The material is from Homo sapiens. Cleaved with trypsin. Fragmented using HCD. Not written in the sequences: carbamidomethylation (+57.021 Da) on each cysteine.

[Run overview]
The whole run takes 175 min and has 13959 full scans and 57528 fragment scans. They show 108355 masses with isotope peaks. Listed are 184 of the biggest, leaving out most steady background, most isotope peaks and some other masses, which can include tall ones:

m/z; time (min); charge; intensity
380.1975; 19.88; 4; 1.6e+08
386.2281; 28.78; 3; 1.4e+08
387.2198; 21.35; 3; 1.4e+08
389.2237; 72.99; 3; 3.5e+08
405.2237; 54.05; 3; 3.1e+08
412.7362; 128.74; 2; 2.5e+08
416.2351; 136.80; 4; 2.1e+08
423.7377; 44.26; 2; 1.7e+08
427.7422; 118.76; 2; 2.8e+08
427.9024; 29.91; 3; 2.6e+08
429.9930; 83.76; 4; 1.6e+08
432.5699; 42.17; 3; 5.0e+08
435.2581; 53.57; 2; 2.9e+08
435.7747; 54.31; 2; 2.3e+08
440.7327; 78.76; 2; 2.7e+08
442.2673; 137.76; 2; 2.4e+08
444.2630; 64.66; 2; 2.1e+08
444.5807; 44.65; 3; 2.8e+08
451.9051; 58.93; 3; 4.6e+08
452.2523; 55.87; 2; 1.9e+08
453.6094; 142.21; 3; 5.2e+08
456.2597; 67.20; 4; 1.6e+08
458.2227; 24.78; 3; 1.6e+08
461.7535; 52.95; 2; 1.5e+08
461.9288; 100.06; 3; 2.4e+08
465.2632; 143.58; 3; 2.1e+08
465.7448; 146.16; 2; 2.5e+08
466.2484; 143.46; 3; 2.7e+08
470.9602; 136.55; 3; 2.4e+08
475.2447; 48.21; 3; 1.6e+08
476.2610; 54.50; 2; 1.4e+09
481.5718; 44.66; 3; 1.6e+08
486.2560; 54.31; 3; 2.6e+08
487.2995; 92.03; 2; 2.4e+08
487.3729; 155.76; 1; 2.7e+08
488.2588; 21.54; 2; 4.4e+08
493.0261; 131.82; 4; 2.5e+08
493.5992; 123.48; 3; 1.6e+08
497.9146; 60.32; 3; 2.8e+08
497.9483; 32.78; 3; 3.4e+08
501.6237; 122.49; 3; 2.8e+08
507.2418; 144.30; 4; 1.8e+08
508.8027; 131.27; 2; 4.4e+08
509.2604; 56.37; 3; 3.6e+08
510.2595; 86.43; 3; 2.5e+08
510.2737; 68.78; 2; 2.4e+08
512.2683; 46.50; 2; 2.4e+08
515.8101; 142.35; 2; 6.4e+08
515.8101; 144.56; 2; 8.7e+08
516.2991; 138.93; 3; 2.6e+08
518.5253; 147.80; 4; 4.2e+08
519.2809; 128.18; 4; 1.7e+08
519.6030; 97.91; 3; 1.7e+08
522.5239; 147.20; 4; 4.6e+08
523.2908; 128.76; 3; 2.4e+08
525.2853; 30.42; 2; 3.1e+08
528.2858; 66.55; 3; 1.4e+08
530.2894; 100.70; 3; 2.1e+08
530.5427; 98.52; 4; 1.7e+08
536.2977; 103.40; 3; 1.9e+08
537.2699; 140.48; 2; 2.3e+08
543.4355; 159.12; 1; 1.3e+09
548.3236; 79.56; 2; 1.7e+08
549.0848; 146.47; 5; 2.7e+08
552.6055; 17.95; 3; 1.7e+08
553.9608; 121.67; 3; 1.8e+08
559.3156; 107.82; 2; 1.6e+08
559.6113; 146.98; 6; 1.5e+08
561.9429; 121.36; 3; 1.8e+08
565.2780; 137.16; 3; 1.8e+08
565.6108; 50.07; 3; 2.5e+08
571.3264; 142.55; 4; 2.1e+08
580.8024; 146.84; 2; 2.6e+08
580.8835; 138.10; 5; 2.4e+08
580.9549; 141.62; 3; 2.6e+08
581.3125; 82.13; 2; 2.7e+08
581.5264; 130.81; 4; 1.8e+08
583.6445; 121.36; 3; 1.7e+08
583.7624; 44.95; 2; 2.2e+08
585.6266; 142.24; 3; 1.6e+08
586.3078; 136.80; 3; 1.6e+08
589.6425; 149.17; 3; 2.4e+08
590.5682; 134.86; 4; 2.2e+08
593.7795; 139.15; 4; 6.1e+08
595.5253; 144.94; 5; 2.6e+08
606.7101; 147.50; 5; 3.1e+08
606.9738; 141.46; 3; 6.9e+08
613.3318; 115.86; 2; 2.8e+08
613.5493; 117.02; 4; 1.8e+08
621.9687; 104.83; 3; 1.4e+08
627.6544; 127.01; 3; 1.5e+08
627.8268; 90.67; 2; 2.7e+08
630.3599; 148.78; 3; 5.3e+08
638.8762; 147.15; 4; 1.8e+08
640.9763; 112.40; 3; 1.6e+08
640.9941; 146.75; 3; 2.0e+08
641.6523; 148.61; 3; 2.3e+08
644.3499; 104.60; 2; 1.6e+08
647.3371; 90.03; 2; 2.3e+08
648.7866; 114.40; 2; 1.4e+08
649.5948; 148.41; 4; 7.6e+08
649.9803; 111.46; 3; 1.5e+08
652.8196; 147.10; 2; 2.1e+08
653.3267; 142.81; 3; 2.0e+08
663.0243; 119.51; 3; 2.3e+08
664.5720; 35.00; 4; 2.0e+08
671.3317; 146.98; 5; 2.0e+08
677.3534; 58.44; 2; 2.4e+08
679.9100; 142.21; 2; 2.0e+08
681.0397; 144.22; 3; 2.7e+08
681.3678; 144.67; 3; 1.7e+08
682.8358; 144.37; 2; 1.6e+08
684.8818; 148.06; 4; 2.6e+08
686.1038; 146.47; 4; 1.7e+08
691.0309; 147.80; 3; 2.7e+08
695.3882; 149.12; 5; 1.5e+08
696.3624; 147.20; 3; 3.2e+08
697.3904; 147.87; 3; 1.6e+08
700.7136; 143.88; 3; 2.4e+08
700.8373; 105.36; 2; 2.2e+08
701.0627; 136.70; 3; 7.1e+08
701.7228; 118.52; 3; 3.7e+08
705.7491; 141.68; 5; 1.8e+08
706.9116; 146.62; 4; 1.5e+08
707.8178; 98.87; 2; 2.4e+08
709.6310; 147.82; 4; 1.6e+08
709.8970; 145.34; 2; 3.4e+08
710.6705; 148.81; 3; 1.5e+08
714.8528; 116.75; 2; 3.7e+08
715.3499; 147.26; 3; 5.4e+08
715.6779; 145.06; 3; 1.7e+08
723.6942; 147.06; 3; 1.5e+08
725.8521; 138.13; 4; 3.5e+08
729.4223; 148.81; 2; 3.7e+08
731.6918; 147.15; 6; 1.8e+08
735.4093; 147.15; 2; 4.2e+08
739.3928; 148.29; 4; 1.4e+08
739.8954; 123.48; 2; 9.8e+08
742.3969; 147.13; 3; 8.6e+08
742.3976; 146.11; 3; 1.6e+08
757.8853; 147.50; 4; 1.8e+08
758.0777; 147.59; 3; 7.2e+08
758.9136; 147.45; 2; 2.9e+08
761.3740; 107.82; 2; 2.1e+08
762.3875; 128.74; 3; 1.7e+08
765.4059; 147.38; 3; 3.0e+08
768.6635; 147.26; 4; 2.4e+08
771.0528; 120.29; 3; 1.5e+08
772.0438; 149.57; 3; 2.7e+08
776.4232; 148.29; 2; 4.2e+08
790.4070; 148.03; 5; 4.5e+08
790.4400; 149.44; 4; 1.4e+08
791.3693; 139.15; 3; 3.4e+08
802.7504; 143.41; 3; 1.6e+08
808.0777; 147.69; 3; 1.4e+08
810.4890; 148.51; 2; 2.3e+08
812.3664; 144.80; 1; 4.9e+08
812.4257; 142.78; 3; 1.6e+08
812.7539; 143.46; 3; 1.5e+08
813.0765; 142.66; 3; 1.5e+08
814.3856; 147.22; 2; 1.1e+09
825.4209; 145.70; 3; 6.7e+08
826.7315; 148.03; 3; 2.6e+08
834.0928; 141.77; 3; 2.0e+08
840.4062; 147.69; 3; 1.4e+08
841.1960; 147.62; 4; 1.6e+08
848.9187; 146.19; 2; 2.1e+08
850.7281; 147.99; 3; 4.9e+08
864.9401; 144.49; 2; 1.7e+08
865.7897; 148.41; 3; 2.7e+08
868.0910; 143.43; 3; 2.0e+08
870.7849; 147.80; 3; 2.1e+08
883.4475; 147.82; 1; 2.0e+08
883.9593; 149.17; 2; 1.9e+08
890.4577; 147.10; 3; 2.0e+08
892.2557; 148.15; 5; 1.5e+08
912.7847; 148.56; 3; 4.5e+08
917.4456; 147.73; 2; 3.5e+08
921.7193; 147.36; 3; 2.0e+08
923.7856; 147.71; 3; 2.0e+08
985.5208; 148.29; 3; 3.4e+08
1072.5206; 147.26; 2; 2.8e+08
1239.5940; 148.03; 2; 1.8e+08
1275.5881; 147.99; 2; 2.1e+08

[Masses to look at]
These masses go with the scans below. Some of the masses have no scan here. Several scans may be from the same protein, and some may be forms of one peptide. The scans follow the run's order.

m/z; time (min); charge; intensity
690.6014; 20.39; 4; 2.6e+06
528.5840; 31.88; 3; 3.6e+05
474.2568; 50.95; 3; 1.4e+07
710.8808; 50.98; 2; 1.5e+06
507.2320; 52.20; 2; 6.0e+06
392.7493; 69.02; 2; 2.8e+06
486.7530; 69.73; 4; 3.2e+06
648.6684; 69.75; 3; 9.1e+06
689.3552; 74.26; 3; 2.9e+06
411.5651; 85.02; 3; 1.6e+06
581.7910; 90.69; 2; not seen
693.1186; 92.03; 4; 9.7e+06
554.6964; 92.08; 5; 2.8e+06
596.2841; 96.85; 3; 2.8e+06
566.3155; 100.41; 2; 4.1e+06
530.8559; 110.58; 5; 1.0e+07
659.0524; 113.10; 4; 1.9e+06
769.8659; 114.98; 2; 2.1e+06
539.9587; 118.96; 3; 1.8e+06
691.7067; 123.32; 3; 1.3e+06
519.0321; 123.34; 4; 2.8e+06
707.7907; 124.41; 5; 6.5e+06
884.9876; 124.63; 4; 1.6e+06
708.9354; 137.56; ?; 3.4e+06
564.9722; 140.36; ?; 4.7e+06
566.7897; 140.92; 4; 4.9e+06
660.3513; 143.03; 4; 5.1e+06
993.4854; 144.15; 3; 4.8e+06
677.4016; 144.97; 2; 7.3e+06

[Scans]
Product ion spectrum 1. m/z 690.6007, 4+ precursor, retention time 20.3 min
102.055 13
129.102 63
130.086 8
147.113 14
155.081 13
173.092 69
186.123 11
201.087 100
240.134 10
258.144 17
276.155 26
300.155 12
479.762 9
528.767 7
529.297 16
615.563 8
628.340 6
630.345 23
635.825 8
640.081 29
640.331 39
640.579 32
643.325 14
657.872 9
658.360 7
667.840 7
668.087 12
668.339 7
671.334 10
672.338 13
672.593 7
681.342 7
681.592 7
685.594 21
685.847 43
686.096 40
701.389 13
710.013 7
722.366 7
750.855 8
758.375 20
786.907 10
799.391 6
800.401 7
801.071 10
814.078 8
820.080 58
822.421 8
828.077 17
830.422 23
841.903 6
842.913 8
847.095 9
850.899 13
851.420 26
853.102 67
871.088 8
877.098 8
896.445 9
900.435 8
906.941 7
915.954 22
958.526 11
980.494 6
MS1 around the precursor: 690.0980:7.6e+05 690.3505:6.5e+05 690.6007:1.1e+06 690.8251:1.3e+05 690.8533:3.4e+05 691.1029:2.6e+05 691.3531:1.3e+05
Marked peaks: nothing assigned
Top hit: no confident match

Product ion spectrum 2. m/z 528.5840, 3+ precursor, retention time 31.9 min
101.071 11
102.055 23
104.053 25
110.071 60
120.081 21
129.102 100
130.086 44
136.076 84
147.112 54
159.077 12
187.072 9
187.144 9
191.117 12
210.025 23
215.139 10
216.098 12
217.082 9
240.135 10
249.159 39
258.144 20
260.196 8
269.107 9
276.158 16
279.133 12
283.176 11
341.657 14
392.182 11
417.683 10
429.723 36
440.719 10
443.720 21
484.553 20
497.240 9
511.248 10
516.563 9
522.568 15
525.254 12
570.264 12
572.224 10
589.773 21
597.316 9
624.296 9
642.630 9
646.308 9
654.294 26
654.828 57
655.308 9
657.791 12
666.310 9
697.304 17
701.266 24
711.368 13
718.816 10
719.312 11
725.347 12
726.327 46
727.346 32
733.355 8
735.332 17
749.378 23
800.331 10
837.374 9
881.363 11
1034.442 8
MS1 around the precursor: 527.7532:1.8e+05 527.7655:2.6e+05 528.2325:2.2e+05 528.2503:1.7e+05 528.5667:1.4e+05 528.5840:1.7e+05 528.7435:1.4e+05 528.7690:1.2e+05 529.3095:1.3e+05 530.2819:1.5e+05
Marked peaks:
- 147.112: y(1) +K
- 276.158: y(2) +E
- 697.304: y(5) +YEE
- 417.683: y(6)^2 +H
- 735.332: y(11)^2
- 749.378: b(6)
- 443.720: b(7)^2 +H
- 525.254: b(8)^2 +Y
- 589.773: b(9)^2 +E
- 654.294: b(10)^2 +E
- 718.816: b(11)^2 +E
- 129.102: y(1)-18
- 130.086: y(1)-17
- 258.144: y(2)-18
- 726.327: y(11)-18^2
- 249.159: a(2)
- 522.568: precursor-17^3
- 101.071: imm(Q)
- 102.055: imm(E)
- 104.053: imm(M)
- 110.071: imm(H)
- 136.076: imm(Y)
- 719.312: b(11)^2 M+1
Top hit: LYRMGQHYEEEK via the M+1 peak
Conf.: high, 99%

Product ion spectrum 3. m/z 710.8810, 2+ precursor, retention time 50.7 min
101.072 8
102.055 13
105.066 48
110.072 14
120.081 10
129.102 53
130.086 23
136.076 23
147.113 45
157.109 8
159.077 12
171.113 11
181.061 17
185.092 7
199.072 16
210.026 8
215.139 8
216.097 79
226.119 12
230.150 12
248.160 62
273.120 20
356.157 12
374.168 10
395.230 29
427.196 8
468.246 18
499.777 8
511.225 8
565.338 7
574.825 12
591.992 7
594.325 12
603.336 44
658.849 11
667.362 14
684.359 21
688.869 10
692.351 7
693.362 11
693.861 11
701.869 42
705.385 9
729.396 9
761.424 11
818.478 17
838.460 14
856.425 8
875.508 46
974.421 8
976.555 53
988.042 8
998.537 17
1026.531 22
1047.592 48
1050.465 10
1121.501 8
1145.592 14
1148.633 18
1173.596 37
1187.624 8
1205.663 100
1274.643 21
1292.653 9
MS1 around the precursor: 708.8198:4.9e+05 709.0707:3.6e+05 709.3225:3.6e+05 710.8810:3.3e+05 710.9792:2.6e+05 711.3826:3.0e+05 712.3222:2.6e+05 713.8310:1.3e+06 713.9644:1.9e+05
Marked peaks:
- 147.113: y(1) +K
- 248.160: y(2) +T
- 395.230: y(3) +F
- 565.338: y(5) +GI
- 818.478: y(7) +PR
- 875.508: y(8) +G
- 976.555: y(9) +T
- 1047.592: y(10) +A
- 1148.633: y(11) +T
- 574.825: y(11)^2
- 1205.663: y(12) +G
- 603.336: y(12)^2
- 667.362: y(13)^2 +Q
- 216.097: b(2) +SQ
- 273.120: b(3) +G
- 374.168: b(4) +T
- 856.425: b(9)
- 1026.531: b(11) +GI
- 1173.596: b(12) +F
- 1274.643: b(13) +T
- 129.102: y(1)-18
- 130.086: y(1)-17
- 230.150: y(2)-18
- 594.325: y(12)-18^2
- 658.849: y(13)-17^2
- 199.072: b(2)-17
- 356.157: b(4)-18
- 427.196: b(5)-18
- 998.537: a(11)
- 701.869: precursor-18^2
- 159.077: int GT
- 171.113: int GI
- 101.072: imm(Q)
- 120.081: imm(F)
Top hit: SQGTATGPRGIFTK
Conf.: high, 99%

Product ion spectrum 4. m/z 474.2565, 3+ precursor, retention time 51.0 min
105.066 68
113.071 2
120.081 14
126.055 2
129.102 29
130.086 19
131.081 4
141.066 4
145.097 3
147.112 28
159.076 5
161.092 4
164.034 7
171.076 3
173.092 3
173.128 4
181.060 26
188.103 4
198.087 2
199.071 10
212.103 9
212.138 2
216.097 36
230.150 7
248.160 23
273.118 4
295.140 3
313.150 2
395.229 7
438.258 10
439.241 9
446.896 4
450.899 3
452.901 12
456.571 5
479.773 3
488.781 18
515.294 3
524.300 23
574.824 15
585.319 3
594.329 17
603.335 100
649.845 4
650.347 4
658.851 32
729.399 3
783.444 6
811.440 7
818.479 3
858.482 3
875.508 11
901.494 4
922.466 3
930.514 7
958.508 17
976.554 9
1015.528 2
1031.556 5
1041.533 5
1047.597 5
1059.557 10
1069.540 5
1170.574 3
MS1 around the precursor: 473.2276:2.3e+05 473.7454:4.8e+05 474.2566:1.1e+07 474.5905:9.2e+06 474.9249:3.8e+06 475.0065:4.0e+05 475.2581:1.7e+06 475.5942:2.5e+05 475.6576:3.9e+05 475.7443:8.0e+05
The same neutral mass as scan 3, in a different charge state and at about the same time. Recurring here: scan 3's y(2), y(3), y(7), y(8), y(9), y(10), y(11)^2 and y(12)^2.
Marked peaks:
- 147.112: y(1) +K
- 248.160: y(2) +T
- 395.229: y(3) +F
- 818.479: y(7)
- 875.508: y(8) +G
- 438.258: y(8)^2
- 976.554: y(9) +T
- 488.781: y(9)^2
- 1047.597: y(10) +A
- 524.300: y(10)^2
- 574.824: y(11)^2 +T
- 603.335: y(12)^2 +G
- 216.097: b(2) +SQ
- 273.118: b(3) +G
- 129.102: y(1)-18
- 130.086: y(1)-17
- 230.150: y(2)-18
- 858.482: y(8)-17
- 479.773: y(9)-18^2
- 515.294: y(10)-18^2
- 594.329: y(12)-18^2
- 658.851: y(13)-17^2
- 198.087: b(2)-18
- 199.071: b(2)-17
- 188.103: a(2)
- 131.081: int GT-28
- 141.066: int GT-18
- 145.097: int TA-28
- 159.076: int GT
- 173.092: int TA
- 120.081: imm(F)
Top hit: SQGTATGPRGIFTK
Conf.: high, 99%

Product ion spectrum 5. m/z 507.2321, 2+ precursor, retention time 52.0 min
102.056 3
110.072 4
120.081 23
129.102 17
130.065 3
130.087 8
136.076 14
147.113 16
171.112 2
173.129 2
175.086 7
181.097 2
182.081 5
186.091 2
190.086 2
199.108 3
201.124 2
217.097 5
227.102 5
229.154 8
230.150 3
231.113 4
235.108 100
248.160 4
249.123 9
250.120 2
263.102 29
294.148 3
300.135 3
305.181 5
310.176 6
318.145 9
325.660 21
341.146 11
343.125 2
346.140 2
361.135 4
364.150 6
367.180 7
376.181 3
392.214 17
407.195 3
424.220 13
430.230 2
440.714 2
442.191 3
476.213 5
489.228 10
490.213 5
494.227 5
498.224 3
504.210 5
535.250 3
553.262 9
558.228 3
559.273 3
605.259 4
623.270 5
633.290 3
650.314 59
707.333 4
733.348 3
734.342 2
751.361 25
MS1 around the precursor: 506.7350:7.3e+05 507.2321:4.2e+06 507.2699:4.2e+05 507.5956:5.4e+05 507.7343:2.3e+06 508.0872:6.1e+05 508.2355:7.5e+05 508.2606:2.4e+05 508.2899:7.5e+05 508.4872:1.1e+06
Marked peaks:
- 147.113: y(1) +K
- 310.176: y(2) +Y
- 424.220: y(3) +N
- 553.262: y(4) +E
- 650.314: y(5) +P
- 325.660: y(5)^2
- 751.361: y(6) +T
- 376.181: y(6)^2
- 263.102: b(2) +DF
- 364.150: b(3) +T
- 129.102: y(1)-18
- 130.087: y(1)-17
- 407.195: y(3)-17
- 535.250: y(4)-18
- 633.290: y(5)-17
- 733.348: y(6)-18
- 367.180: y(6)-18^2
- 440.714: y(7)-18^2
- 346.140: b(3)-18
- 235.108: a(2)
- 498.224: precursor-18^2
- 171.112: int TP-28
- 181.097: int TP-18
- 199.108: int TP
- 227.102: int PE
- 231.113: int FT-18
- 249.123: int FT
- 341.146: int PEN
- 442.191: int TPEN
- 504.210: int PENY
- 102.056: imm(E)
- 120.081: imm(F)
- 136.076: imm(Y)
Top hit: DFTPENYK
Conf.: high, 99%

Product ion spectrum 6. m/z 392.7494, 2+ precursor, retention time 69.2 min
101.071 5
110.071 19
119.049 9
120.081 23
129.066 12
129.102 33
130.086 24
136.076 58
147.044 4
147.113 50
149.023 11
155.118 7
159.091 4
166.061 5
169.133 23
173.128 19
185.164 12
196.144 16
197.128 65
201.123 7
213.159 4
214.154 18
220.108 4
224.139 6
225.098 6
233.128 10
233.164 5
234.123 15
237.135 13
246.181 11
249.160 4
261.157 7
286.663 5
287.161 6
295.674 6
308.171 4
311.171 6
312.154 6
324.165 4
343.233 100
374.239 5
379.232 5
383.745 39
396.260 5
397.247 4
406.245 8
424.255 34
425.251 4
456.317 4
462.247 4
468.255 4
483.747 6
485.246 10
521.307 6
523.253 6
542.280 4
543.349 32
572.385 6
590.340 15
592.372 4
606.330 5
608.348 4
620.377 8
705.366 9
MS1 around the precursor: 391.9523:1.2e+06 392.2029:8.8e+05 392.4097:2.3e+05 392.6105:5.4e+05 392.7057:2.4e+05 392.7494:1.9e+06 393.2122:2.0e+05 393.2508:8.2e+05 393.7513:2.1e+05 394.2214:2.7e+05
Marked peaks:
- 147.113: y(1) +K
- 246.181: y(2) +V
- 343.233: y(3) +P
- 456.317: y(4) +I
- 543.349: y(5) +S
- 129.102: y(1)-18
- 130.086: y(1)-17
- 224.139: b(2)-18
- 311.171: b(3)-18
- 312.154: b(3)-17
- 424.255: b(4)-18
- 521.307: b(5)-18
- 620.377: b(6)-18
- 101.071: a(1)
- 214.154: a(2)
- 383.745: precursor-18^2
- 397.247: int SIPV
Top hit: QISIPVK
Conf.: high, 99%

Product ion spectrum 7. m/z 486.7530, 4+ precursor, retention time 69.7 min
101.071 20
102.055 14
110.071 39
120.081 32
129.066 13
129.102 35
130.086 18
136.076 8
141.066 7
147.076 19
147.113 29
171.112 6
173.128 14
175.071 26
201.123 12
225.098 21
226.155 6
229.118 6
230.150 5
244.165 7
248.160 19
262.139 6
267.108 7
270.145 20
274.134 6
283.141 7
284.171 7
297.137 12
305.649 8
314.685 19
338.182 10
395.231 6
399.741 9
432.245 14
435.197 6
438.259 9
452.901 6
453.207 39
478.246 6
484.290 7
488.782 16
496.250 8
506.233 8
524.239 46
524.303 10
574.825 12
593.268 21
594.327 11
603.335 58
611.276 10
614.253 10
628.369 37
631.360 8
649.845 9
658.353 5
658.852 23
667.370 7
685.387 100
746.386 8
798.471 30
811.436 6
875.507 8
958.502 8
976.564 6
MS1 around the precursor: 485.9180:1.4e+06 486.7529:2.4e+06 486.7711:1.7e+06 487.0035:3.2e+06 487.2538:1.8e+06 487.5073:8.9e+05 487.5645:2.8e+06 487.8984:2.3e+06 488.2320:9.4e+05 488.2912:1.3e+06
Relative to scan 4, this peptide measures about 523.24 Da heavier. Recurring here: that scan's y(3), y(8), y(8)^2, y(9), y(9)^2, y(10)^2, y(11)^2 and y(12)^2.
Marked peaks:
- 147.113: y(1) +K
- 248.160: y(2) +T
- 395.231: y(3) +F
- 875.507: y(8)
- 438.259: y(8)^2
- 976.564: y(9) +T
- 488.782: y(9)^2
- 524.303: y(10)^2 +A
- 574.825: y(11)^2 +T
- 603.335: y(12)^2 +G
- 667.370: y(13)^2 +Q
- 225.098: b(2) +HS
- 338.182: b(3) +L
- 453.207: b(4) +D
- 524.239: b(5) +A
- 611.276: b(6) +S
- 129.102: y(1)-18
- 130.086: y(1)-17
- 230.150: y(2)-18
- 594.327: y(12)-18^2
- 658.353: y(13)-18^2
- 658.852: y(13)-17^2
- 435.197: b(4)-18
- 506.233: b(5)-18
- 593.268: b(6)-18
- 297.137: b(6)-18^2
- 496.250: a(5)
- 171.112: int GI
- 173.128: int SL-28
- 201.123: int SL
- 229.118: int LD
- 101.071: imm(Q)
- 110.071: imm(H)
- 120.081: imm(F)
Top hit: HSLDASQGTATGPRGIFTK
Conf.: high, 99%
Likely also present: HEAFETDFTVHK, 3+, precursor 487.56. Ions: b(2) 267.108, y(2) 284.171, y(4) 484.290, b(5) 614.253, y(5) 631.360, y(6) 746.386

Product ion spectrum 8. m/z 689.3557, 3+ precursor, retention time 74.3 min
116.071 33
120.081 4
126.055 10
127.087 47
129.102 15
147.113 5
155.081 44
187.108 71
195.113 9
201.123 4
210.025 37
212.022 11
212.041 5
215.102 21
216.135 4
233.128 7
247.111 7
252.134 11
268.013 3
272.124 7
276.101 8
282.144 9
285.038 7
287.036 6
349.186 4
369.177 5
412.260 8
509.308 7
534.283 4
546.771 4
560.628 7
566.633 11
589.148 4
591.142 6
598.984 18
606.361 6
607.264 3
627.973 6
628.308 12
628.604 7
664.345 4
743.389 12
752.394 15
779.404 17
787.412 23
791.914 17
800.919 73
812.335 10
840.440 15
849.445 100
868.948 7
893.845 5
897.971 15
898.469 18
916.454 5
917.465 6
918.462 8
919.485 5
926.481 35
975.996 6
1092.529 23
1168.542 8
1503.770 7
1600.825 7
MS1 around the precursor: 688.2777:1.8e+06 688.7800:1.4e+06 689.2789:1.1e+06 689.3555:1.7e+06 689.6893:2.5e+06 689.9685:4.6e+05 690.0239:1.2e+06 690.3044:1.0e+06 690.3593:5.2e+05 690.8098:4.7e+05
Marked peaks:
- 116.071: y(1) +P
- 779.404: y(7)
- 1092.529: y(10) +PSE
- 546.771: y(10)^2
- 1503.770: y(14)
- 752.394: y(14)^2
- 1600.825: y(15) +P
- 800.919: y(15)^2
- 849.445: y(16)^2 +P
- 897.971: y(17)^2 +P
- 598.984: y(17)^3
- 926.481: y(18)^2 +G
- 215.102: b(2) +DV
- 272.124: b(3) +G
- 369.177: b(4) +P
- 975.996: b(19)^2
- 664.345: y(6)-18
- 743.389: y(14)-18^2
- 791.914: y(15)-18^2
- 840.440: y(16)-18^2
- 187.108: a(2)
- 127.087: int GP-28
- 155.081: int GP
- 195.113: int PP
- 216.135: int SK
- 252.134: int GPP
- 282.144: int PSP
- 349.186: int GPPP
- 509.308: int PPVSK
- 606.361: int PPPVSK
- 898.469: y(17)^2 M+1
Top hit: DVGPPPPVSKPSEPRPSPEP
Conf.: fairly high, 90%

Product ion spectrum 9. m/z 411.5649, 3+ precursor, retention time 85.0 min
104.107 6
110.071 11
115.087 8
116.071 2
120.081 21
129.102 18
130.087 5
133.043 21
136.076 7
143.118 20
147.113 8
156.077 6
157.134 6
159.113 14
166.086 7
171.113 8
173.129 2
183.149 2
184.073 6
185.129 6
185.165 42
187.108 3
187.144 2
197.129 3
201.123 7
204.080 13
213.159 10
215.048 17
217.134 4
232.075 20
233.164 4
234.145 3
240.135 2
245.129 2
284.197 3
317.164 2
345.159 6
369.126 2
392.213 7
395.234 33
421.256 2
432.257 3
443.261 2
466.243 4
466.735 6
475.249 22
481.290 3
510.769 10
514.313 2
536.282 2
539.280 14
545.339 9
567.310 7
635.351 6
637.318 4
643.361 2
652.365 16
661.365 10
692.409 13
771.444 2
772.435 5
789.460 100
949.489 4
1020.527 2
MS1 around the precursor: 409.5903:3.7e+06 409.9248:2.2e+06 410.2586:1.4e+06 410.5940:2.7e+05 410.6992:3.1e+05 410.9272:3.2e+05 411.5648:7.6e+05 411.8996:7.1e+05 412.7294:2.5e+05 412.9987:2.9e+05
Marked peaks:
- 147.113: y(1) +K
- 432.257: y(3) +RE
- 545.339: y(4) +L
- 692.409: y(5) +F
- 789.460: y(6) +P
- 395.234: y(6)^2
- 949.489: y(7) +C
- 475.249: y(7)^2
- 1020.527: y(8) +A
- 510.769: y(8)^2
- 567.310: y(9)^2 +L
- 213.159: b(2) +VL
- 284.197: b(3) +A
- 129.102: y(1)-18
- 130.087: y(1)-17
- 771.444: y(6)-18
- 772.435: y(6)-17
- 466.243: y(7)-18^2
- 466.735: y(7)-17^2
- 185.165: a(2)
- 157.134: int LA-28
- 185.129: int LA
- 204.080: int AC-28
- 217.134: int PF-28
- 232.075: int AC
- 245.129: int PF
- 345.159: int LAC
- 514.313: int PFLR
- 120.081: imm(F)
- 133.043: imm(C(cam))
Top hit: VLACPFLREK
Conf.: high, 99%

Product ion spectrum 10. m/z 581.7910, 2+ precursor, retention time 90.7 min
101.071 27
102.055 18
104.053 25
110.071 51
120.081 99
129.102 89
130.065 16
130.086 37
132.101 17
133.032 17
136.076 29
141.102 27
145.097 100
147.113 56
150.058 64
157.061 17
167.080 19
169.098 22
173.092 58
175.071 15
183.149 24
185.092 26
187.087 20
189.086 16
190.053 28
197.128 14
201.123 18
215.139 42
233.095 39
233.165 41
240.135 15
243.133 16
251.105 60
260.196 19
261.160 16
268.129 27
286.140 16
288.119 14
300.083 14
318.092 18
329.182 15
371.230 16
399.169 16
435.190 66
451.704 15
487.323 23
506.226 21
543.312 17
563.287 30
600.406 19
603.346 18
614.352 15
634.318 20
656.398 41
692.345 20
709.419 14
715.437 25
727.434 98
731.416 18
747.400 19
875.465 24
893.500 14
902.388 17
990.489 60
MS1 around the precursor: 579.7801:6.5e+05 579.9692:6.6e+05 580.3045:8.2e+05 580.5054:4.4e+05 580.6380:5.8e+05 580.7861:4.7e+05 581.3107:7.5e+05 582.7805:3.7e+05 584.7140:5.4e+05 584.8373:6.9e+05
Marked peaks:
- 147.113: y(1) +K
- 260.196: y(2) +L
- 487.323: y(5) +GAV
- 600.406: y(6) +L
- 715.437: y(7) +D
- 875.465: y(8) +C
- 990.489: y(9) +D
- 173.092: b(2) +TA
- 288.119: b(3) +D
- 129.102: y(1)-18
- 130.086: y(1)-17
- 145.097: a(2)
- 286.140: int DLG
Top hit: TADCDLGAVLK
Conf.: high, 99%

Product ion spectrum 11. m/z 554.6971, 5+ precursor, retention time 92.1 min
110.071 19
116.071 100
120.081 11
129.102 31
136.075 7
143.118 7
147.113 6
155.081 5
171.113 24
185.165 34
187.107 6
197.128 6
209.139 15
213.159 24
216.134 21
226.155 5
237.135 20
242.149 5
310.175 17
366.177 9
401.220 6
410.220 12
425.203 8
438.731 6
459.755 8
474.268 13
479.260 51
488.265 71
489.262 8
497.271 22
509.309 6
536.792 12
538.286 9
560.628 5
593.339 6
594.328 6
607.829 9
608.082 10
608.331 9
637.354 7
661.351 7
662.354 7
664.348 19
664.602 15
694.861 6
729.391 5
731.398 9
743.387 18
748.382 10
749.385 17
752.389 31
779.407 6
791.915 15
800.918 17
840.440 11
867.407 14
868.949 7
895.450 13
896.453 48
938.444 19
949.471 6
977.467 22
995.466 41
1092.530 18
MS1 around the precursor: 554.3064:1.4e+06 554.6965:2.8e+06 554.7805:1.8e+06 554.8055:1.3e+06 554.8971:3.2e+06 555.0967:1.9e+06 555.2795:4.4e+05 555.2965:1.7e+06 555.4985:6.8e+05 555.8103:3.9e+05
Relative to scan 8, this peptide measures about 703.40 Da heavier. Recurring here: that scan's y(1), y(7), y(10), y(14)^2 and y(15)^2.
Marked peaks:
- 116.071: y(1) +P
- 779.407: y(7)
- 1092.530: y(10) +PSE
- 752.389: y(14)^2
- 800.918: y(15)^2 +P
- 237.135: b(2) +HV
- 366.177: b(3) +E
- 479.260: b(4) +I
- 410.220: b(7)^2 +PKD
- 459.755: b(8)^2 +V
- 488.265: b(9)^2 +G
- 536.792: b(10)^2 +P
- 977.467: y(9)-18
- 694.861: y(13)-18^2
- 743.387: y(14)-18^2
- 791.915: y(15)-18^2
- 840.440: y(16)-18^2
- 401.220: b(7)-18^2
- 209.139: a(2)
- 155.081: int GP
- 187.107: int VS
- 197.128: int PV
- 216.134: int SK
- 226.155: int PK
- 497.271: int PKDVG
- 509.309: int PPVSK
- 594.328: int PKDVGP
- 110.071: imm(H)
Top hit: HVEIPKDVGPPPPVSKPSEPRPSPEP
Conf.: high, 99%

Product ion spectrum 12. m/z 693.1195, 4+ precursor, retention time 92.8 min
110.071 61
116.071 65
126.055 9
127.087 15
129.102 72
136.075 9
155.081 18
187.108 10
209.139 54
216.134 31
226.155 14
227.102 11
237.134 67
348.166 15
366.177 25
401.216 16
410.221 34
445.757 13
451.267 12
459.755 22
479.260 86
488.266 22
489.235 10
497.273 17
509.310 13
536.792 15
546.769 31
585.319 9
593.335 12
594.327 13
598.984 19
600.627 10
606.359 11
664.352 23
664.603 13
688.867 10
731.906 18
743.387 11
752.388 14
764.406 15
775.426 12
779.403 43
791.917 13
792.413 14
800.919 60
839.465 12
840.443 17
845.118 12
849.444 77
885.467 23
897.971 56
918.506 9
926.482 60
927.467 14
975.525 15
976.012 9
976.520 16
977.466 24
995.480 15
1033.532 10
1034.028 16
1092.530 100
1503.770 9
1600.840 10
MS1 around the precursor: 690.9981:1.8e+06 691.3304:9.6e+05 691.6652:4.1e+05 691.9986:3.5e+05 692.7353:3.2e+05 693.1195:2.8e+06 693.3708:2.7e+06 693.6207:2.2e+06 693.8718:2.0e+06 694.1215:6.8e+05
The same neutral mass as scan 11, in a different charge state. Shared peaks include scan 11's b(8)^2, b(9)^2, b(10)^2, y(1), y(7), y(10), y(14)^2 and y(15)^2.
Marked peaks:
- 116.071: y(1) +P
- 779.403: y(7)
- 995.480: y(9) +SE
- 1092.530: y(10) +P
- 546.769: y(10)^2
- 1503.770: y(14)
- 752.388: y(14)^2
- 1600.840: y(15) +P
- 800.919: y(15)^2
- 849.444: y(16)^2 +P
- 897.971: y(17)^2 +P
- 598.984: y(17)^3
- 926.482: y(18)^2 +G
- 976.012: y(19)^2 +V
- 1033.532: y(20)^2 +D
- 764.406: y(22)^3 +PK
- 845.118: y(24)^3 +EI
- 237.134: b(2) +HV
- 366.177: b(3) +E
- 479.260: b(4) +I
- 410.221: b(7)^2 +PKD
- 918.506: b(8) +V
- 459.755: b(8)^2
- 975.525: b(9) +G
- 488.266: b(9)^2
- 536.792: b(10)^2 +P
- 585.319: b(11)^2 +P
- 731.906: b(14)^2 +PPV
- 775.426: b(15)^2 +S
- 839.465: b(16)^2 +K
- 664.352: b(19)^3 +PSE
- 885.467: b(25)^3
- 227.102: y(2)-18
- 977.466: y(9)-18
- 489.235: y(9)-18^2
- 743.387: y(14)-18^2
- 791.917: y(15)-18^2
- 792.413: y(15)-17^2
- 840.443: y(16)-18^2
- 348.166: b(3)-18
- 401.216: b(7)-18^2
- 209.139: a(2)
- 451.267: a(4)
- 688.867: precursor-17^4
- 127.087: int GP-28
- 155.081: int GP
- 187.108: int VS
- 216.134: int SK
- 226.155: int PK
- 497.273: int PKDVG
- 509.310: int PPVSK
- 594.327: int PKDVGP
- 606.359: int PPPVSK
- 110.071: imm(H)
- 976.520: y(19)^2 M+1
- 1034.028: y(20)^2 M+1
Top hit: HVEIPKDVGPPPPVSKPSEPRPSPEP
Conf.: high, 99%

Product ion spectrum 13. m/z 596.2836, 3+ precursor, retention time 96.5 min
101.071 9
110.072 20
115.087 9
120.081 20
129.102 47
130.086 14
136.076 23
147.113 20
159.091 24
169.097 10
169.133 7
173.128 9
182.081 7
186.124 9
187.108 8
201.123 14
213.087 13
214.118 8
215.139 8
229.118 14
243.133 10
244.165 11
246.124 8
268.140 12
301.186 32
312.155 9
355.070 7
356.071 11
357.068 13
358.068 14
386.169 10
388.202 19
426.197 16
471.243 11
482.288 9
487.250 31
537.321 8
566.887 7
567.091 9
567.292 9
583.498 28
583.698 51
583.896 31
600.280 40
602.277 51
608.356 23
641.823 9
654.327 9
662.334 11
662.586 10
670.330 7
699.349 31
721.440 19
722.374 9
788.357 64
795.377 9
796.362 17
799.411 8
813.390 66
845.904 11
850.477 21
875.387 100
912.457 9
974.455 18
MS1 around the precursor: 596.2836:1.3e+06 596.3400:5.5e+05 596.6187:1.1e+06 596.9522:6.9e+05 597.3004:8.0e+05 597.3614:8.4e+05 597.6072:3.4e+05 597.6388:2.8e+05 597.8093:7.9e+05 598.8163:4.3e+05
Marked peaks:
- 147.113: y(1) +K
- 244.165: y(2) +P
- 301.186: y(3) +G
- 487.250: y(5) +GE
- 602.277: y(6) +D
- 788.357: y(7) +W
- 875.387: y(8) +S
- 974.455: y(9) +V
- 388.202: b(3) +KQM
- 243.133: b(4)^2 +P
- 600.280: b(5) +D
- 699.349: b(6) +V
- 813.390: b(7) +N
- 912.457: b(8) +V
- 129.102: y(1)-18
- 130.086: y(1)-17
- 386.169: y(7)-17^2
- 120.081: b(2)-18^2
- 795.377: b(7)-18
- 796.362: b(7)-17
- 169.097: int VS-18
- 186.124: int VN-28
- 187.108: int VS
- 213.087: int PD
- 214.118: int VN
- 312.155: int PDV
- 426.197: int PDVN
- 101.071: imm(Q)
- 159.091: imm(W)
Top hit: KQMPDVNVSWDGEGPK
Conf.: high, 99%

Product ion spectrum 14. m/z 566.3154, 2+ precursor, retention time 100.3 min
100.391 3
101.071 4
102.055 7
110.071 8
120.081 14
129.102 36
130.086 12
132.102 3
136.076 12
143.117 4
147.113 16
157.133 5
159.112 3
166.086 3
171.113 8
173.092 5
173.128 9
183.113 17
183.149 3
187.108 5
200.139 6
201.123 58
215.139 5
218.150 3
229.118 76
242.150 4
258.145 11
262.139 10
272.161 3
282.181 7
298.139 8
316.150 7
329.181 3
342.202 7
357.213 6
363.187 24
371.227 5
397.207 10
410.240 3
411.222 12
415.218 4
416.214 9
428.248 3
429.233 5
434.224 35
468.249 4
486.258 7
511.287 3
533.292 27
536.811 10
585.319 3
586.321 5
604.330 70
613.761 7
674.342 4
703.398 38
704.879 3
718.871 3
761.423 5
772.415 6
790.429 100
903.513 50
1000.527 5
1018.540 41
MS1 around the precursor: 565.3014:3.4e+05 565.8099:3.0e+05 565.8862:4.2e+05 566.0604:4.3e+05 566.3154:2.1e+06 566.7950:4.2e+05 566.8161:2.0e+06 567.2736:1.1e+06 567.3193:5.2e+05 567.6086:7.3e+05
Marked peaks:
- 147.113: y(1) +K
- 262.139: y(2) +D
- 363.187: y(3) +T
- 434.224: y(4) +A
- 533.292: y(5) +V
- 604.330: y(6) +A
- 703.398: y(7) +V
- 790.429: y(8) +S
- 903.513: y(9) +I
- 1018.540: y(10) +D
- 229.118: b(2) +ID
- 342.202: b(3) +I
- 429.233: b(4) +S
- 129.102: y(1)-18
- 130.086: y(1)-17
- 416.214: y(4)-18
- 258.145: y(5)-18^2
- 586.321: y(6)-18
- 772.415: y(8)-18
- 1000.527: y(10)-18
- 411.222: b(4)-18
- 201.123: a(2)
- 143.117: int VA-28
- 159.112: int SV-28
- 171.113: int VA
- 173.092: int AT
- 187.108: int SV
- 242.150: int AVA
- 272.161: int VAT
- 298.139: int DIS-18
- 316.150: int DIS
- 357.213: int SVAV
- 371.227: int ISVA
- 415.218: int DISV
Top hit: IDISVAVATDK
Conf.: high, 99%

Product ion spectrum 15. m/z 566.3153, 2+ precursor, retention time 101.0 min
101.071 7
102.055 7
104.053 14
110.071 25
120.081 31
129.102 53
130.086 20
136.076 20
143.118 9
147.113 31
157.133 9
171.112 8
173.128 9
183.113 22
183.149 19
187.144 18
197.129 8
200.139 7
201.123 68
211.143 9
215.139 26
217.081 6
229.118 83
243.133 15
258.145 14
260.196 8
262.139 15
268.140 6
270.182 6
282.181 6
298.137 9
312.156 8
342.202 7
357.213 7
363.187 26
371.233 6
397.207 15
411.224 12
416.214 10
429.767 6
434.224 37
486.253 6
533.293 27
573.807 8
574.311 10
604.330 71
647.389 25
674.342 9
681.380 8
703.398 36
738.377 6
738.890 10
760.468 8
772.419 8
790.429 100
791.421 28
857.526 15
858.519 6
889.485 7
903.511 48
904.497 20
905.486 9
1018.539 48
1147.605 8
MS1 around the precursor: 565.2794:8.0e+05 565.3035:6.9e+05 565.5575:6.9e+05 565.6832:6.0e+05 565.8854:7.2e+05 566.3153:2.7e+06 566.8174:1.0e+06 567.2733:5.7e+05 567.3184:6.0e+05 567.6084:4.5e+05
The same precursor as scan 14. Shared peaks include scan 14's y(3), y(4), y(5), y(6), y(7), y(8), y(9) and y(10).
Marked peaks:
- 147.113: y(1) +K
- 262.139: y(2) +D
- 363.187: y(3) +T
- 434.224: y(4) +A
- 533.293: y(5) +V
- 604.330: y(6) +A
- 703.398: y(7) +V
- 790.429: y(8) +S
- 903.511: y(9) +I
- 1018.539: y(10) +D
- 229.118: b(2) +ID
- 342.202: b(3) +I
- 129.102: y(1)-18
- 130.086: y(1)-17
- 416.214: y(4)-18
- 258.145: y(5)-18^2
- 772.419: y(8)-18
- 411.224: b(4)-18
- 201.123: a(2)
- 143.118: int VA-28
- 171.112: int VA
- 217.081: int TD
- 270.182: int VAV
- 357.213: int SVAV
Top hit: IDISVAVATDK
Conf.: high, 99%

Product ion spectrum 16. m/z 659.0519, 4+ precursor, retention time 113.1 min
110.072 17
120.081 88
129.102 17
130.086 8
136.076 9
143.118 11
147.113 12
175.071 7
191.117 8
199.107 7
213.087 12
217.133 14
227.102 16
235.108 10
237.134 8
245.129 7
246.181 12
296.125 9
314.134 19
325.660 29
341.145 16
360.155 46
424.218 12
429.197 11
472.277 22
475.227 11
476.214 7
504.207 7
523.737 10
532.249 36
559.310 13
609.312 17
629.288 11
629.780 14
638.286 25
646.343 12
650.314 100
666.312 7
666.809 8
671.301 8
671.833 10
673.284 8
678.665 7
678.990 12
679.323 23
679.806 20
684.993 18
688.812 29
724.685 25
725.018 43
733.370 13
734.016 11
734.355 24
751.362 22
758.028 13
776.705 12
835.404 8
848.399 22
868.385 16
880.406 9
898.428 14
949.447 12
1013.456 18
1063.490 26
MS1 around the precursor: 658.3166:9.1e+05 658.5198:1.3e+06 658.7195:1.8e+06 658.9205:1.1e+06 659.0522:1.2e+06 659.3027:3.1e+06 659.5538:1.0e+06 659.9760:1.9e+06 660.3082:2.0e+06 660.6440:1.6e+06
Against scan 5, the neutral mass is about 1619.73 Da heavier. Shared peaks include scan 5's y(1), y(3), y(5), y(5)^2 and y(6).
Marked peaks:
- 147.113: y(1) +K
- 424.218: y(3) +NY
- 650.314: y(5) +PE
- 325.660: y(5)^2
- 751.362: y(6) +T
- 898.428: y(7) +F
- 1013.456: y(8) +D
- 629.288: y(10)^2 +PF
- 237.134: b(2) +VH
- 609.312: b(5) +RDT
- 835.404: b(7) +PE
- 949.447: b(8) +N
- 475.227: b(8)^2
- 1063.490: b(9) +N
- 532.249: b(9)^2
- 638.286: b(11)^2 +PD
- 688.812: b(12)^2 +T
- 868.385: b(15)^2 +PFD
- 129.102: y(1)-18
- 130.086: y(1)-17
- 671.301: y(11)-17^2
- 523.737: b(9)-17^2
- 629.780: b(11)-17^2
- 199.107: int TP
- 213.087: int PD
- 217.133: int PF-28
- 227.102: int PE
- 245.129: int PF
- 296.125: int DTP-18
- 314.134: int DTP
- 341.145: int PEN
- 360.155: int PFD
- 504.207: int PENY
- 673.284: int PDTPFD
- 110.072: imm(H)
- 120.081: imm(F)
- 136.076: imm(Y)
Top hit: VHRDTPENNPDTPFDFTPENYK
Conf.: high, 99%

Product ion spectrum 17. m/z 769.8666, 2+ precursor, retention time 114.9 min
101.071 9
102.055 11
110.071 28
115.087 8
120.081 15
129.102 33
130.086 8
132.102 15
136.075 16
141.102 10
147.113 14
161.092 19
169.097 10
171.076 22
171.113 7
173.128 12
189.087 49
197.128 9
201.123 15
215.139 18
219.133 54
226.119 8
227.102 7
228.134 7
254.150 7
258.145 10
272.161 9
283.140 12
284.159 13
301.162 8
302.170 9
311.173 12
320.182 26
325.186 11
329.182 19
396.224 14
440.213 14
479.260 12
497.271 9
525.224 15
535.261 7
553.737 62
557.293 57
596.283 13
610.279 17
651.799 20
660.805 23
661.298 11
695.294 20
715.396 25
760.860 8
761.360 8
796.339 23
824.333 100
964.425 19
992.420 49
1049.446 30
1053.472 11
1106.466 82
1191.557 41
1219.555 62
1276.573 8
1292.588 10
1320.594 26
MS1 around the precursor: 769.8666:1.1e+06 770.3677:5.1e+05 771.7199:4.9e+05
Marked peaks:
- 132.102: y(1) +L
- 219.133: y(2) +S
- 320.182: y(3) +T
- 715.396: y(8)
- 301.162: b(3) +SGR
- 535.261: b(5) +FS
- 695.294: b(6) +C
- 824.333: b(7) +E
- 992.420: b(9) +PA
- 1049.446: b(10) +G
- 525.224: b(10)^2
- 1106.466: b(11) +G
- 553.737: b(11)^2
- 1219.555: b(12) +L
- 610.279: b(12)^2
- 1320.594: b(13) +T
- 660.805: b(13)^2
- 201.123: y(2)-18
- 302.170: y(3)-18
- 651.799: b(13)-18^2
- 796.339: a(7)
- 964.425: a(9)
- 1191.557: a(12)
- 760.860: precursor-18^2
- 761.360: precursor-17^2
- 141.102: int PA-28
- 161.092: int TS-28
- 169.097: int PA
- 171.076: int TS-18
- 171.113: int GL
- 189.087: int TS
- 197.128: int LT-18
- 215.139: int LT
- 226.119: int PAG
- 227.102: int EP
- 228.134: int GGL
- 254.150: int GLT-18
- 272.161: int GLT
- 283.140: int PAGG
- 329.182: int GGLT
- 396.224: int PAGGL
- 497.271: int PAGGLT
- 102.055: imm(E)
- 120.081: imm(F)
Top hit: SGRFSCEPAGGLTSL
Conf.: high, 99%

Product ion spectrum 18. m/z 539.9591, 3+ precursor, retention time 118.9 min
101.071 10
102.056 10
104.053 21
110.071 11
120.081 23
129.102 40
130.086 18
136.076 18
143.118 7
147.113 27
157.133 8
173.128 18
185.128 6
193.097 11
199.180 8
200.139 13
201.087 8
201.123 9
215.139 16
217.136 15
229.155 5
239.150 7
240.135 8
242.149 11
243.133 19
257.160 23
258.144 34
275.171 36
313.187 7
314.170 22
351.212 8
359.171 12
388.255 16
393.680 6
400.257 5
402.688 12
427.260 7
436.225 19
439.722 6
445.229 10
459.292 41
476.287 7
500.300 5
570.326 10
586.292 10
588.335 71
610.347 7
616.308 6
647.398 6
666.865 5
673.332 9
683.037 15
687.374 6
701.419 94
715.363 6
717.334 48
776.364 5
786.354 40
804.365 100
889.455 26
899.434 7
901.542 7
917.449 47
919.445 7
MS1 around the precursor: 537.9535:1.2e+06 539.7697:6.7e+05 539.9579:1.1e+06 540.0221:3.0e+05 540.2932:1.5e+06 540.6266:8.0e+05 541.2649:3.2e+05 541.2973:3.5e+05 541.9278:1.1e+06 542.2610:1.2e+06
Marked peaks:
- 147.113: y(1) +K
- 275.171: y(2) +Q
- 388.255: y(3) +I
- 459.292: y(4) +A
- 588.335: y(5) +E
- 701.419: y(6) +L
- 351.212: y(6)^2
- 901.542: y(8) +SI
- 687.374: y(12)^2
- 201.123: b(3)^2 +MLR
- 258.144: b(4)^2 +N
- 717.334: b(6) +SD
- 359.171: b(6)^2
- 804.365: b(7) +S
- 402.688: b(7)^2
- 917.449: b(8) +I
- 129.102: y(1)-18
- 130.086: y(1)-17
- 257.160: y(2)-18
- 570.326: y(5)-18
- 786.354: b(7)-18
- 393.680: b(7)-18^2
- 899.434: b(8)-18
- 217.136: a(2)
- 889.455: a(8)
- 157.133: int AI-28
- 185.128: int AI
- 201.087: int EA
- 215.139: int LE-28
- 242.149: int IQ
- 243.133: int LE
- 313.187: int AIQ
- 314.170: int LEA
- 101.071: imm(Q)
- 102.056: imm(E)
- 104.053: imm(M)
Top hit: MLRNSDSILEAIQK
Conf.: high, 99%

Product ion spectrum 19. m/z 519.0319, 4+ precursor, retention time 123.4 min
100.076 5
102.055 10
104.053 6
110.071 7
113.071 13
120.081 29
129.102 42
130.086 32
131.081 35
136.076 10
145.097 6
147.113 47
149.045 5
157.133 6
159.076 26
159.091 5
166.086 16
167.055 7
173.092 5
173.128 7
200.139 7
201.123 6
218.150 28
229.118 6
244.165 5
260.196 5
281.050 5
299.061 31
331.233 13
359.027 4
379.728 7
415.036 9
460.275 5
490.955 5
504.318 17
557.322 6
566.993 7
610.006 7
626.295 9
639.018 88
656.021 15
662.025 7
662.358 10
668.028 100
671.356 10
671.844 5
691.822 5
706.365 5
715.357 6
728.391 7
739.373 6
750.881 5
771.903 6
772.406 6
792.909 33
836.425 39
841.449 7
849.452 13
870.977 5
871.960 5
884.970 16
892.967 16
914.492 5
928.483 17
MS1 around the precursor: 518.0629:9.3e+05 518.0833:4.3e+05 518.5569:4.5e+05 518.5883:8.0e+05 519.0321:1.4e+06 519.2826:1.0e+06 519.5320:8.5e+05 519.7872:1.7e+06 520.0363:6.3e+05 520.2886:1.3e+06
Marked peaks:
- 147.113: y(1) +K
- 218.150: y(2) +A
- 331.233: y(3) +L
- 460.275: y(4) +E
- 490.955: y(12)^3
- 566.993: y(14)^3 +VE
- 610.006: y(15)^3 +E
- 639.018: y(16)^3 +S
- 668.028: y(17)^3 +S
- 159.076: b(2) +AS
- 715.357: b(12)^2
- 750.881: b(13)^2 +A
- 928.483: b(16)^2 +LEL
- 129.102: y(1)-18
- 130.086: y(1)-17
- 200.139: y(2)-18
- 201.123: y(2)-17
- 131.081: a(2)
- 145.097: int TA-28
- 173.092: int TA
- 229.118: int EV
- 102.055: imm(E)
- 159.091: imm(W)
Top hit: ASSEVERQRWVTALELAK
Conf.: high, 99%

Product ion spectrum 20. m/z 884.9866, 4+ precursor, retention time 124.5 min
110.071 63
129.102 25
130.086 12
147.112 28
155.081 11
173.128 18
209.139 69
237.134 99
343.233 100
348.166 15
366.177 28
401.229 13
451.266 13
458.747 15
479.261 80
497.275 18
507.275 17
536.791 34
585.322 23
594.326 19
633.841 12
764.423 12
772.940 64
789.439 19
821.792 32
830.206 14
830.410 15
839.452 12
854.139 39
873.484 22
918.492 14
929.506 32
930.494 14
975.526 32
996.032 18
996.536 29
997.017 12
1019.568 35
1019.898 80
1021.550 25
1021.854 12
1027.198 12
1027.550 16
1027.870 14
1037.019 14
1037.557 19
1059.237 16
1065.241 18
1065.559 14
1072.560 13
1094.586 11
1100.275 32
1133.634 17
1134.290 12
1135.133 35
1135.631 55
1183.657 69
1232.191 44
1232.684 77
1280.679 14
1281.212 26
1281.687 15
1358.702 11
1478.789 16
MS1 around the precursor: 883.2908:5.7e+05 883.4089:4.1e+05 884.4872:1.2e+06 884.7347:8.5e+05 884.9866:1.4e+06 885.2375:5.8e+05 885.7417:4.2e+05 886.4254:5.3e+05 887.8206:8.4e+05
Marked peaks:
- 147.112: y(1) +K
- 343.233: y(3) +PV
- 772.940: y(14)^2
- 929.506: y(17)^2 +PSE
- 1135.133: y(21)^2
- 1183.657: y(22)^2 +P
- 789.439: y(22)^3
- 1232.191: y(23)^2 +P
- 821.792: y(23)^3
- 854.139: y(24)^3 +P
- 1019.568: y(29)^3
- 1100.275: y(31)^3 +EI
- 237.134: b(2) +HV
- 366.177: b(3) +E
- 479.261: b(4) +I
- 918.492: b(8)
- 975.526: b(9) +G
- 536.791: b(10)^2 +P
- 585.322: b(11)^2 +P
- 633.841: b(12)^2 +P
- 996.032: b(19)^2
- 1027.198: b(29)^3
- 129.102: y(1)-18
- 130.086: y(1)-17
- 764.423: y(14)-17^2
- 348.166: b(3)-18
- 209.139: a(2)
- 451.266: a(4)
- 155.081: int GP
- 594.326: int PKDVGP
- 110.071: imm(H)
- 996.536: b(19)^2 M+1
- 1019.898: y(29)^3 M+1
- 1135.631: y(21)^2 M+1
- 1232.684: y(23)^2 M+1
Top hit: HVEIPKDVGPPPPVSKPSEPRPSPEPQISIPVK via the M+2 peak
Conf.: fairly high, 90%

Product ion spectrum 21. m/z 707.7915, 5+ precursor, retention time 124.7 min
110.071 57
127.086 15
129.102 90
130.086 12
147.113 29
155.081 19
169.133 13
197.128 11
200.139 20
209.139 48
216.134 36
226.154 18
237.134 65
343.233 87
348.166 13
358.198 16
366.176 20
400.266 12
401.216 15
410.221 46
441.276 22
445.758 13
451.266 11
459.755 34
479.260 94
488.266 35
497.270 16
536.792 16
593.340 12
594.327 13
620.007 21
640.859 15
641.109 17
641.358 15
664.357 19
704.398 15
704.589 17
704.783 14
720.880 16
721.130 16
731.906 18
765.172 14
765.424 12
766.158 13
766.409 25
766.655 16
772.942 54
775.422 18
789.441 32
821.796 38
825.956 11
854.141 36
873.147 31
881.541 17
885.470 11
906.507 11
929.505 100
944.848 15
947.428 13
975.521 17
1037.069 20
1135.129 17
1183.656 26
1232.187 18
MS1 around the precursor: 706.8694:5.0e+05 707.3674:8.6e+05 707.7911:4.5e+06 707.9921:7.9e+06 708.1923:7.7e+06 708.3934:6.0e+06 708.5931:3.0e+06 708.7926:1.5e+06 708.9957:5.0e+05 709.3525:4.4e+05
Compared with scan 11, the neutral mass is about 765.47 Da heavier. Recurring here: that scan's b(2), b(3), b(4), b(7)^2, b(8)^2, b(9)^2 and b(10)^2. Shifted by that mass, divided by the ion's charge: scan 11's y(1) to 881.541 (y(8) here), y(14)^2 to 1135.129 (y(21)^2 here), y(15)^2 to 1183.656 (y(22)^2 here).
Marked peaks:
- 147.113: y(1) +K
- 343.233: y(3) +PV
- 881.541: y(8)
- 441.276: y(8)^2
- 772.942: y(14)^2
- 929.505: y(17)^2 +PSE
- 620.007: y(17)^3
- 1037.069: y(19)^2 +SK
- 1135.129: y(21)^2 +PV
- 1183.656: y(22)^2 +P
- 789.441: y(22)^3
- 1232.187: y(23)^2 +P
- 821.796: y(23)^3
- 854.141: y(24)^3 +P
- 873.147: y(25)^3 +G
- 237.134: b(2) +HV
- 366.176: b(3) +E
- 479.260: b(4) +I
- 410.221: b(7)^2 +PKD
- 459.755: b(8)^2 +V
- 975.521: b(9) +G
- 488.266: b(9)^2
- 536.792: b(10)^2 +P
- 358.198: b(10)^3
- 731.906: b(14)^2
- 775.422: b(15)^2 +S
- 664.357: b(19)^3
- 885.470: b(25)^3
- 129.102: y(1)-18
- 130.086: y(1)-17
- 348.166: b(3)-18
- 401.216: b(7)-18^2
- 766.409: b(15)-18^2
- 209.139: a(2)
- 451.266: a(4)
- 127.086: int GP-28
- 155.081: int GP
- 169.133: int PV-28
- 197.128: int PV
- 216.134: int SK
- 226.154: int PK
- 497.270: int PKDVG
- 594.327: int PKDVGP
- 110.071: imm(H)
Top hit: HVEIPKDVGPPPPVSKPSEPRPSPEPQISIPVK
Conf.: high, 99%

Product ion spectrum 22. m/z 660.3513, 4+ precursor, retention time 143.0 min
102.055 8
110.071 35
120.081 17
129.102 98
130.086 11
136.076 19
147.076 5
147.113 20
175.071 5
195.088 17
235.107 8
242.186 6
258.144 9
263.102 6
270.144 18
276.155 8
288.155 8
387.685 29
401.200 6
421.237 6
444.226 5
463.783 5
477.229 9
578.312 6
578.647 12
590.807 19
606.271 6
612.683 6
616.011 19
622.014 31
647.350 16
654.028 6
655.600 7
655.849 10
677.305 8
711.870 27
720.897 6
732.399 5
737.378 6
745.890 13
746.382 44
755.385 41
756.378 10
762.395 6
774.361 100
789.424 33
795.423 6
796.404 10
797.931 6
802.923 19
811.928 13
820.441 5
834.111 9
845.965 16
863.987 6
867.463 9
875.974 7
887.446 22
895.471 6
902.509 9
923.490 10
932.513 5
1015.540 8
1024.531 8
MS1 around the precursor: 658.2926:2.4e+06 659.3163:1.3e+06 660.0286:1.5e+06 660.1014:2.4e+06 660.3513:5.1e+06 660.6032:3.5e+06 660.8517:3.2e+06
Marked peaks:
- 147.113: y(1) +K
- 276.155: y(2) +E
- 477.229: y(4) +SN
- 606.271: y(5) +E
- 677.305: y(6) +A
- 774.361: y(7) +P
- 387.685: y(7)^2
- 887.446: y(8) +L
- 444.226: y(8)^2
- 1015.540: y(9) +K
- 834.111: y(23)^3
- 195.088: b(2) +HG
- 590.807: b(11)^2
- 647.350: b(12)^2 +L
- 711.870: b(13)^2 +E
- 755.385: b(14)^2 +S
- 811.928: b(15)^2 +L
- 875.974: b(16)^2 +K
- 932.513: b(17)^2 +L
- 622.014: b(17)^3
- 129.102: y(1)-18
- 130.086: y(1)-17
- 258.144: y(2)-18
- 746.382: b(14)-18^2
- 802.923: b(15)-18^2
- 867.463: b(16)-17^2
- 655.600: precursor-18^4
- 655.849: precursor-17^4
- 242.186: int LK
- 270.144: int SLS-18
- 288.155: int SLS
- 102.055: imm(E)
- 110.071: imm(H)
Top hit: HGTALQRSLSELESLKLPAESNEK via the M+1 peak
Conf.: high, 99%

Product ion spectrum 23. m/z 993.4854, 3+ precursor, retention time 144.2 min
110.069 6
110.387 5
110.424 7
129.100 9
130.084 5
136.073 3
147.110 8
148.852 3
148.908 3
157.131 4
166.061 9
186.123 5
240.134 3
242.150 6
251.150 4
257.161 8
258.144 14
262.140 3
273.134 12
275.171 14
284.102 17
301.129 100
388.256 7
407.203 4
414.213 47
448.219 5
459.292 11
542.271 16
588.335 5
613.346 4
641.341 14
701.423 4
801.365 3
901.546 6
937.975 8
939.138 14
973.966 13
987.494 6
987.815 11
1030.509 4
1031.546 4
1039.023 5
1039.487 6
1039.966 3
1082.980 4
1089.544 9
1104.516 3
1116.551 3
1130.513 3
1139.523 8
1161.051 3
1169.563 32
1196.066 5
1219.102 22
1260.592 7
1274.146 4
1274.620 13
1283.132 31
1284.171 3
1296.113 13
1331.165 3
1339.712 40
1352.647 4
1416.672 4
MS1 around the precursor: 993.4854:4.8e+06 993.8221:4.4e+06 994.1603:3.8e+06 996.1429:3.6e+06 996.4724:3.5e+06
Against scan 18, this peptide measures about 1360.58 Da heavier. Recurring here: that scan's y(1), y(2), y(3), y(4), y(5) and y(6). Shifted by that mass, divided by the ion's charge: that scan's b(7)^2 to 1082.980 (b(18)^2 here).
Marked peaks:
- 147.110: y(1) +K
- 275.171: y(2) +Q
- 388.256: y(3) +I
- 459.292: y(4) +A
- 588.335: y(5) +E
- 701.423: y(6) +L
- 937.975: y(16)^2
- 1039.023: y(18)^2 +TT
- 1089.544: y(19)^2 +T
- 1169.563: y(20)^2 +C
- 1219.102: y(21)^2 +V
- 1283.132: y(22)^2 +Q
- 939.138: y(24)^3 +HI
- 301.129: b(2) +YH
- 414.213: b(3) +I
- 542.271: b(4) +Q
- 641.341: b(5) +V
- 801.365: b(6) +C
- 1104.516: b(9) +TTT
- 1082.980: b(18)^2
- 1139.523: b(19)^2 +I
- 1196.066: b(20)^2 +L
- 1260.592: b(21)^2 +E
- 1296.113: b(22)^2 +A
- 1352.647: b(23)^2 +I
- 1416.672: b(24)^2 +Q
- 130.084: y(1)-17
- 257.161: y(2)-18
- 258.144: y(2)-17
- 1030.509: y(18)-17^2
- 1161.051: y(20)-17^2
- 1274.620: y(22)-17^2
- 1331.165: y(23)-17^2
- 1130.513: b(19)-18^2
- 273.134: a(2)
- 613.346: a(5)
- 987.815: precursor-17^3
- 242.150: int IQ
- 251.150: int HI
- 110.069: imm(H)
- 136.073: imm(Y)
Top hit: YHIQVCTTTPCMLRNSDSILEAIQK
Conf.: high, 99%

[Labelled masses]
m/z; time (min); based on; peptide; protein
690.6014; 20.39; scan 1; no label; -
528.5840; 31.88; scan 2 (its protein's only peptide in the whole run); LYRMGQHYEEEK via the M+1 peak; BEGAIN (rests on one peptide)
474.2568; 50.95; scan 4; SQGTATGPRGIFTK; PDHX
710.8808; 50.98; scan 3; SQGTATGPRGIFTK; PDHX
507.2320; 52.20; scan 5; DFTPENYK; NDUFV2
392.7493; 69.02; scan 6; QISIPVK; PDHX
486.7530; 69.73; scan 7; HSLDASQGTATGPRGIFTK; PDHX
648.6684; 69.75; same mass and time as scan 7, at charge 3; HSLDASQGTATGPRGIFTK; PDHX
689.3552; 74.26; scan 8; DVGPPPPVSKPSEPRPSPEP; PDHX
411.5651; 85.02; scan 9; VLACPFLREK; VPS13C
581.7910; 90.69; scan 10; TADCDLGAVLK; PDHX
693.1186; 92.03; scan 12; HVEIPKDVGPPPPVSKPSEPRPSPEP; PDHX
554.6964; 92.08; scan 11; HVEIPKDVGPPPPVSKPSEPRPSPEP; PDHX
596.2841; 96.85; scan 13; KQMPDVNVSWDGEGPK; PDHX
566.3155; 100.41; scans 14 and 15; IDISVAVATDK; PDHX
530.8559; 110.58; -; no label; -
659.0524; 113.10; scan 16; VHRDTPENNPDTPFDFTPENYK; NDUFV2
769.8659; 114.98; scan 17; SGRFSCEPAGGLTSL; NDUFV2
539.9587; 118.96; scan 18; MLRNSDSILEAIQK; NDUFV2
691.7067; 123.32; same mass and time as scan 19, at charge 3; ASSEVERQRWVTALELAK; OSBP
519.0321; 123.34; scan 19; ASSEVERQRWVTALELAK; OSBP
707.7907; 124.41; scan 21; HVEIPKDVGPPPPVSKPSEPRPSPEPQISIPVK; PDHX
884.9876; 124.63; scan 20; HVEIPKDVGPPPPVSKPSEPRPSPEPQISIPVK via the M+2 peak; PDHX
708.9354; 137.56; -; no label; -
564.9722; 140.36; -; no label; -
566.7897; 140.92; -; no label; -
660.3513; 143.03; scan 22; HGTALQRSLSELESLKLPAESNEK via the M+1 peak; OSBP
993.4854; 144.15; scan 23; YHIQVCTTTPCMLRNSDSILEAIQK; NDUFV2
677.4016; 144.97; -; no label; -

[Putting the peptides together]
- Scans 3, 4, 6, 7, 8, 10, 11, 12, 13, 14, 15, 20 and 21: 9 peptides of Pyruvate dehydrogenase protein X component, mitochondrial (PDHX, O00330). These scans cover residues 140-172, 195-213, 304-314, 341-356 and 361-371 of its 501 residues.
- Scans 5, 16, 17, 18 and 23: 5 peptides of NADH dehydrogenase [ubiquinone] flavoprotein 2, mitochondrial (NDUFV2, P19404). These scans cover residues 40-61, 130-154 and 220-234 of its 249 residues.
- Scans 19 and 22: 2 peptides of Oxysterol-binding protein 1 (OSBP, P22059). These scans cover residues 163-180 and 231-254 of its 807 residues.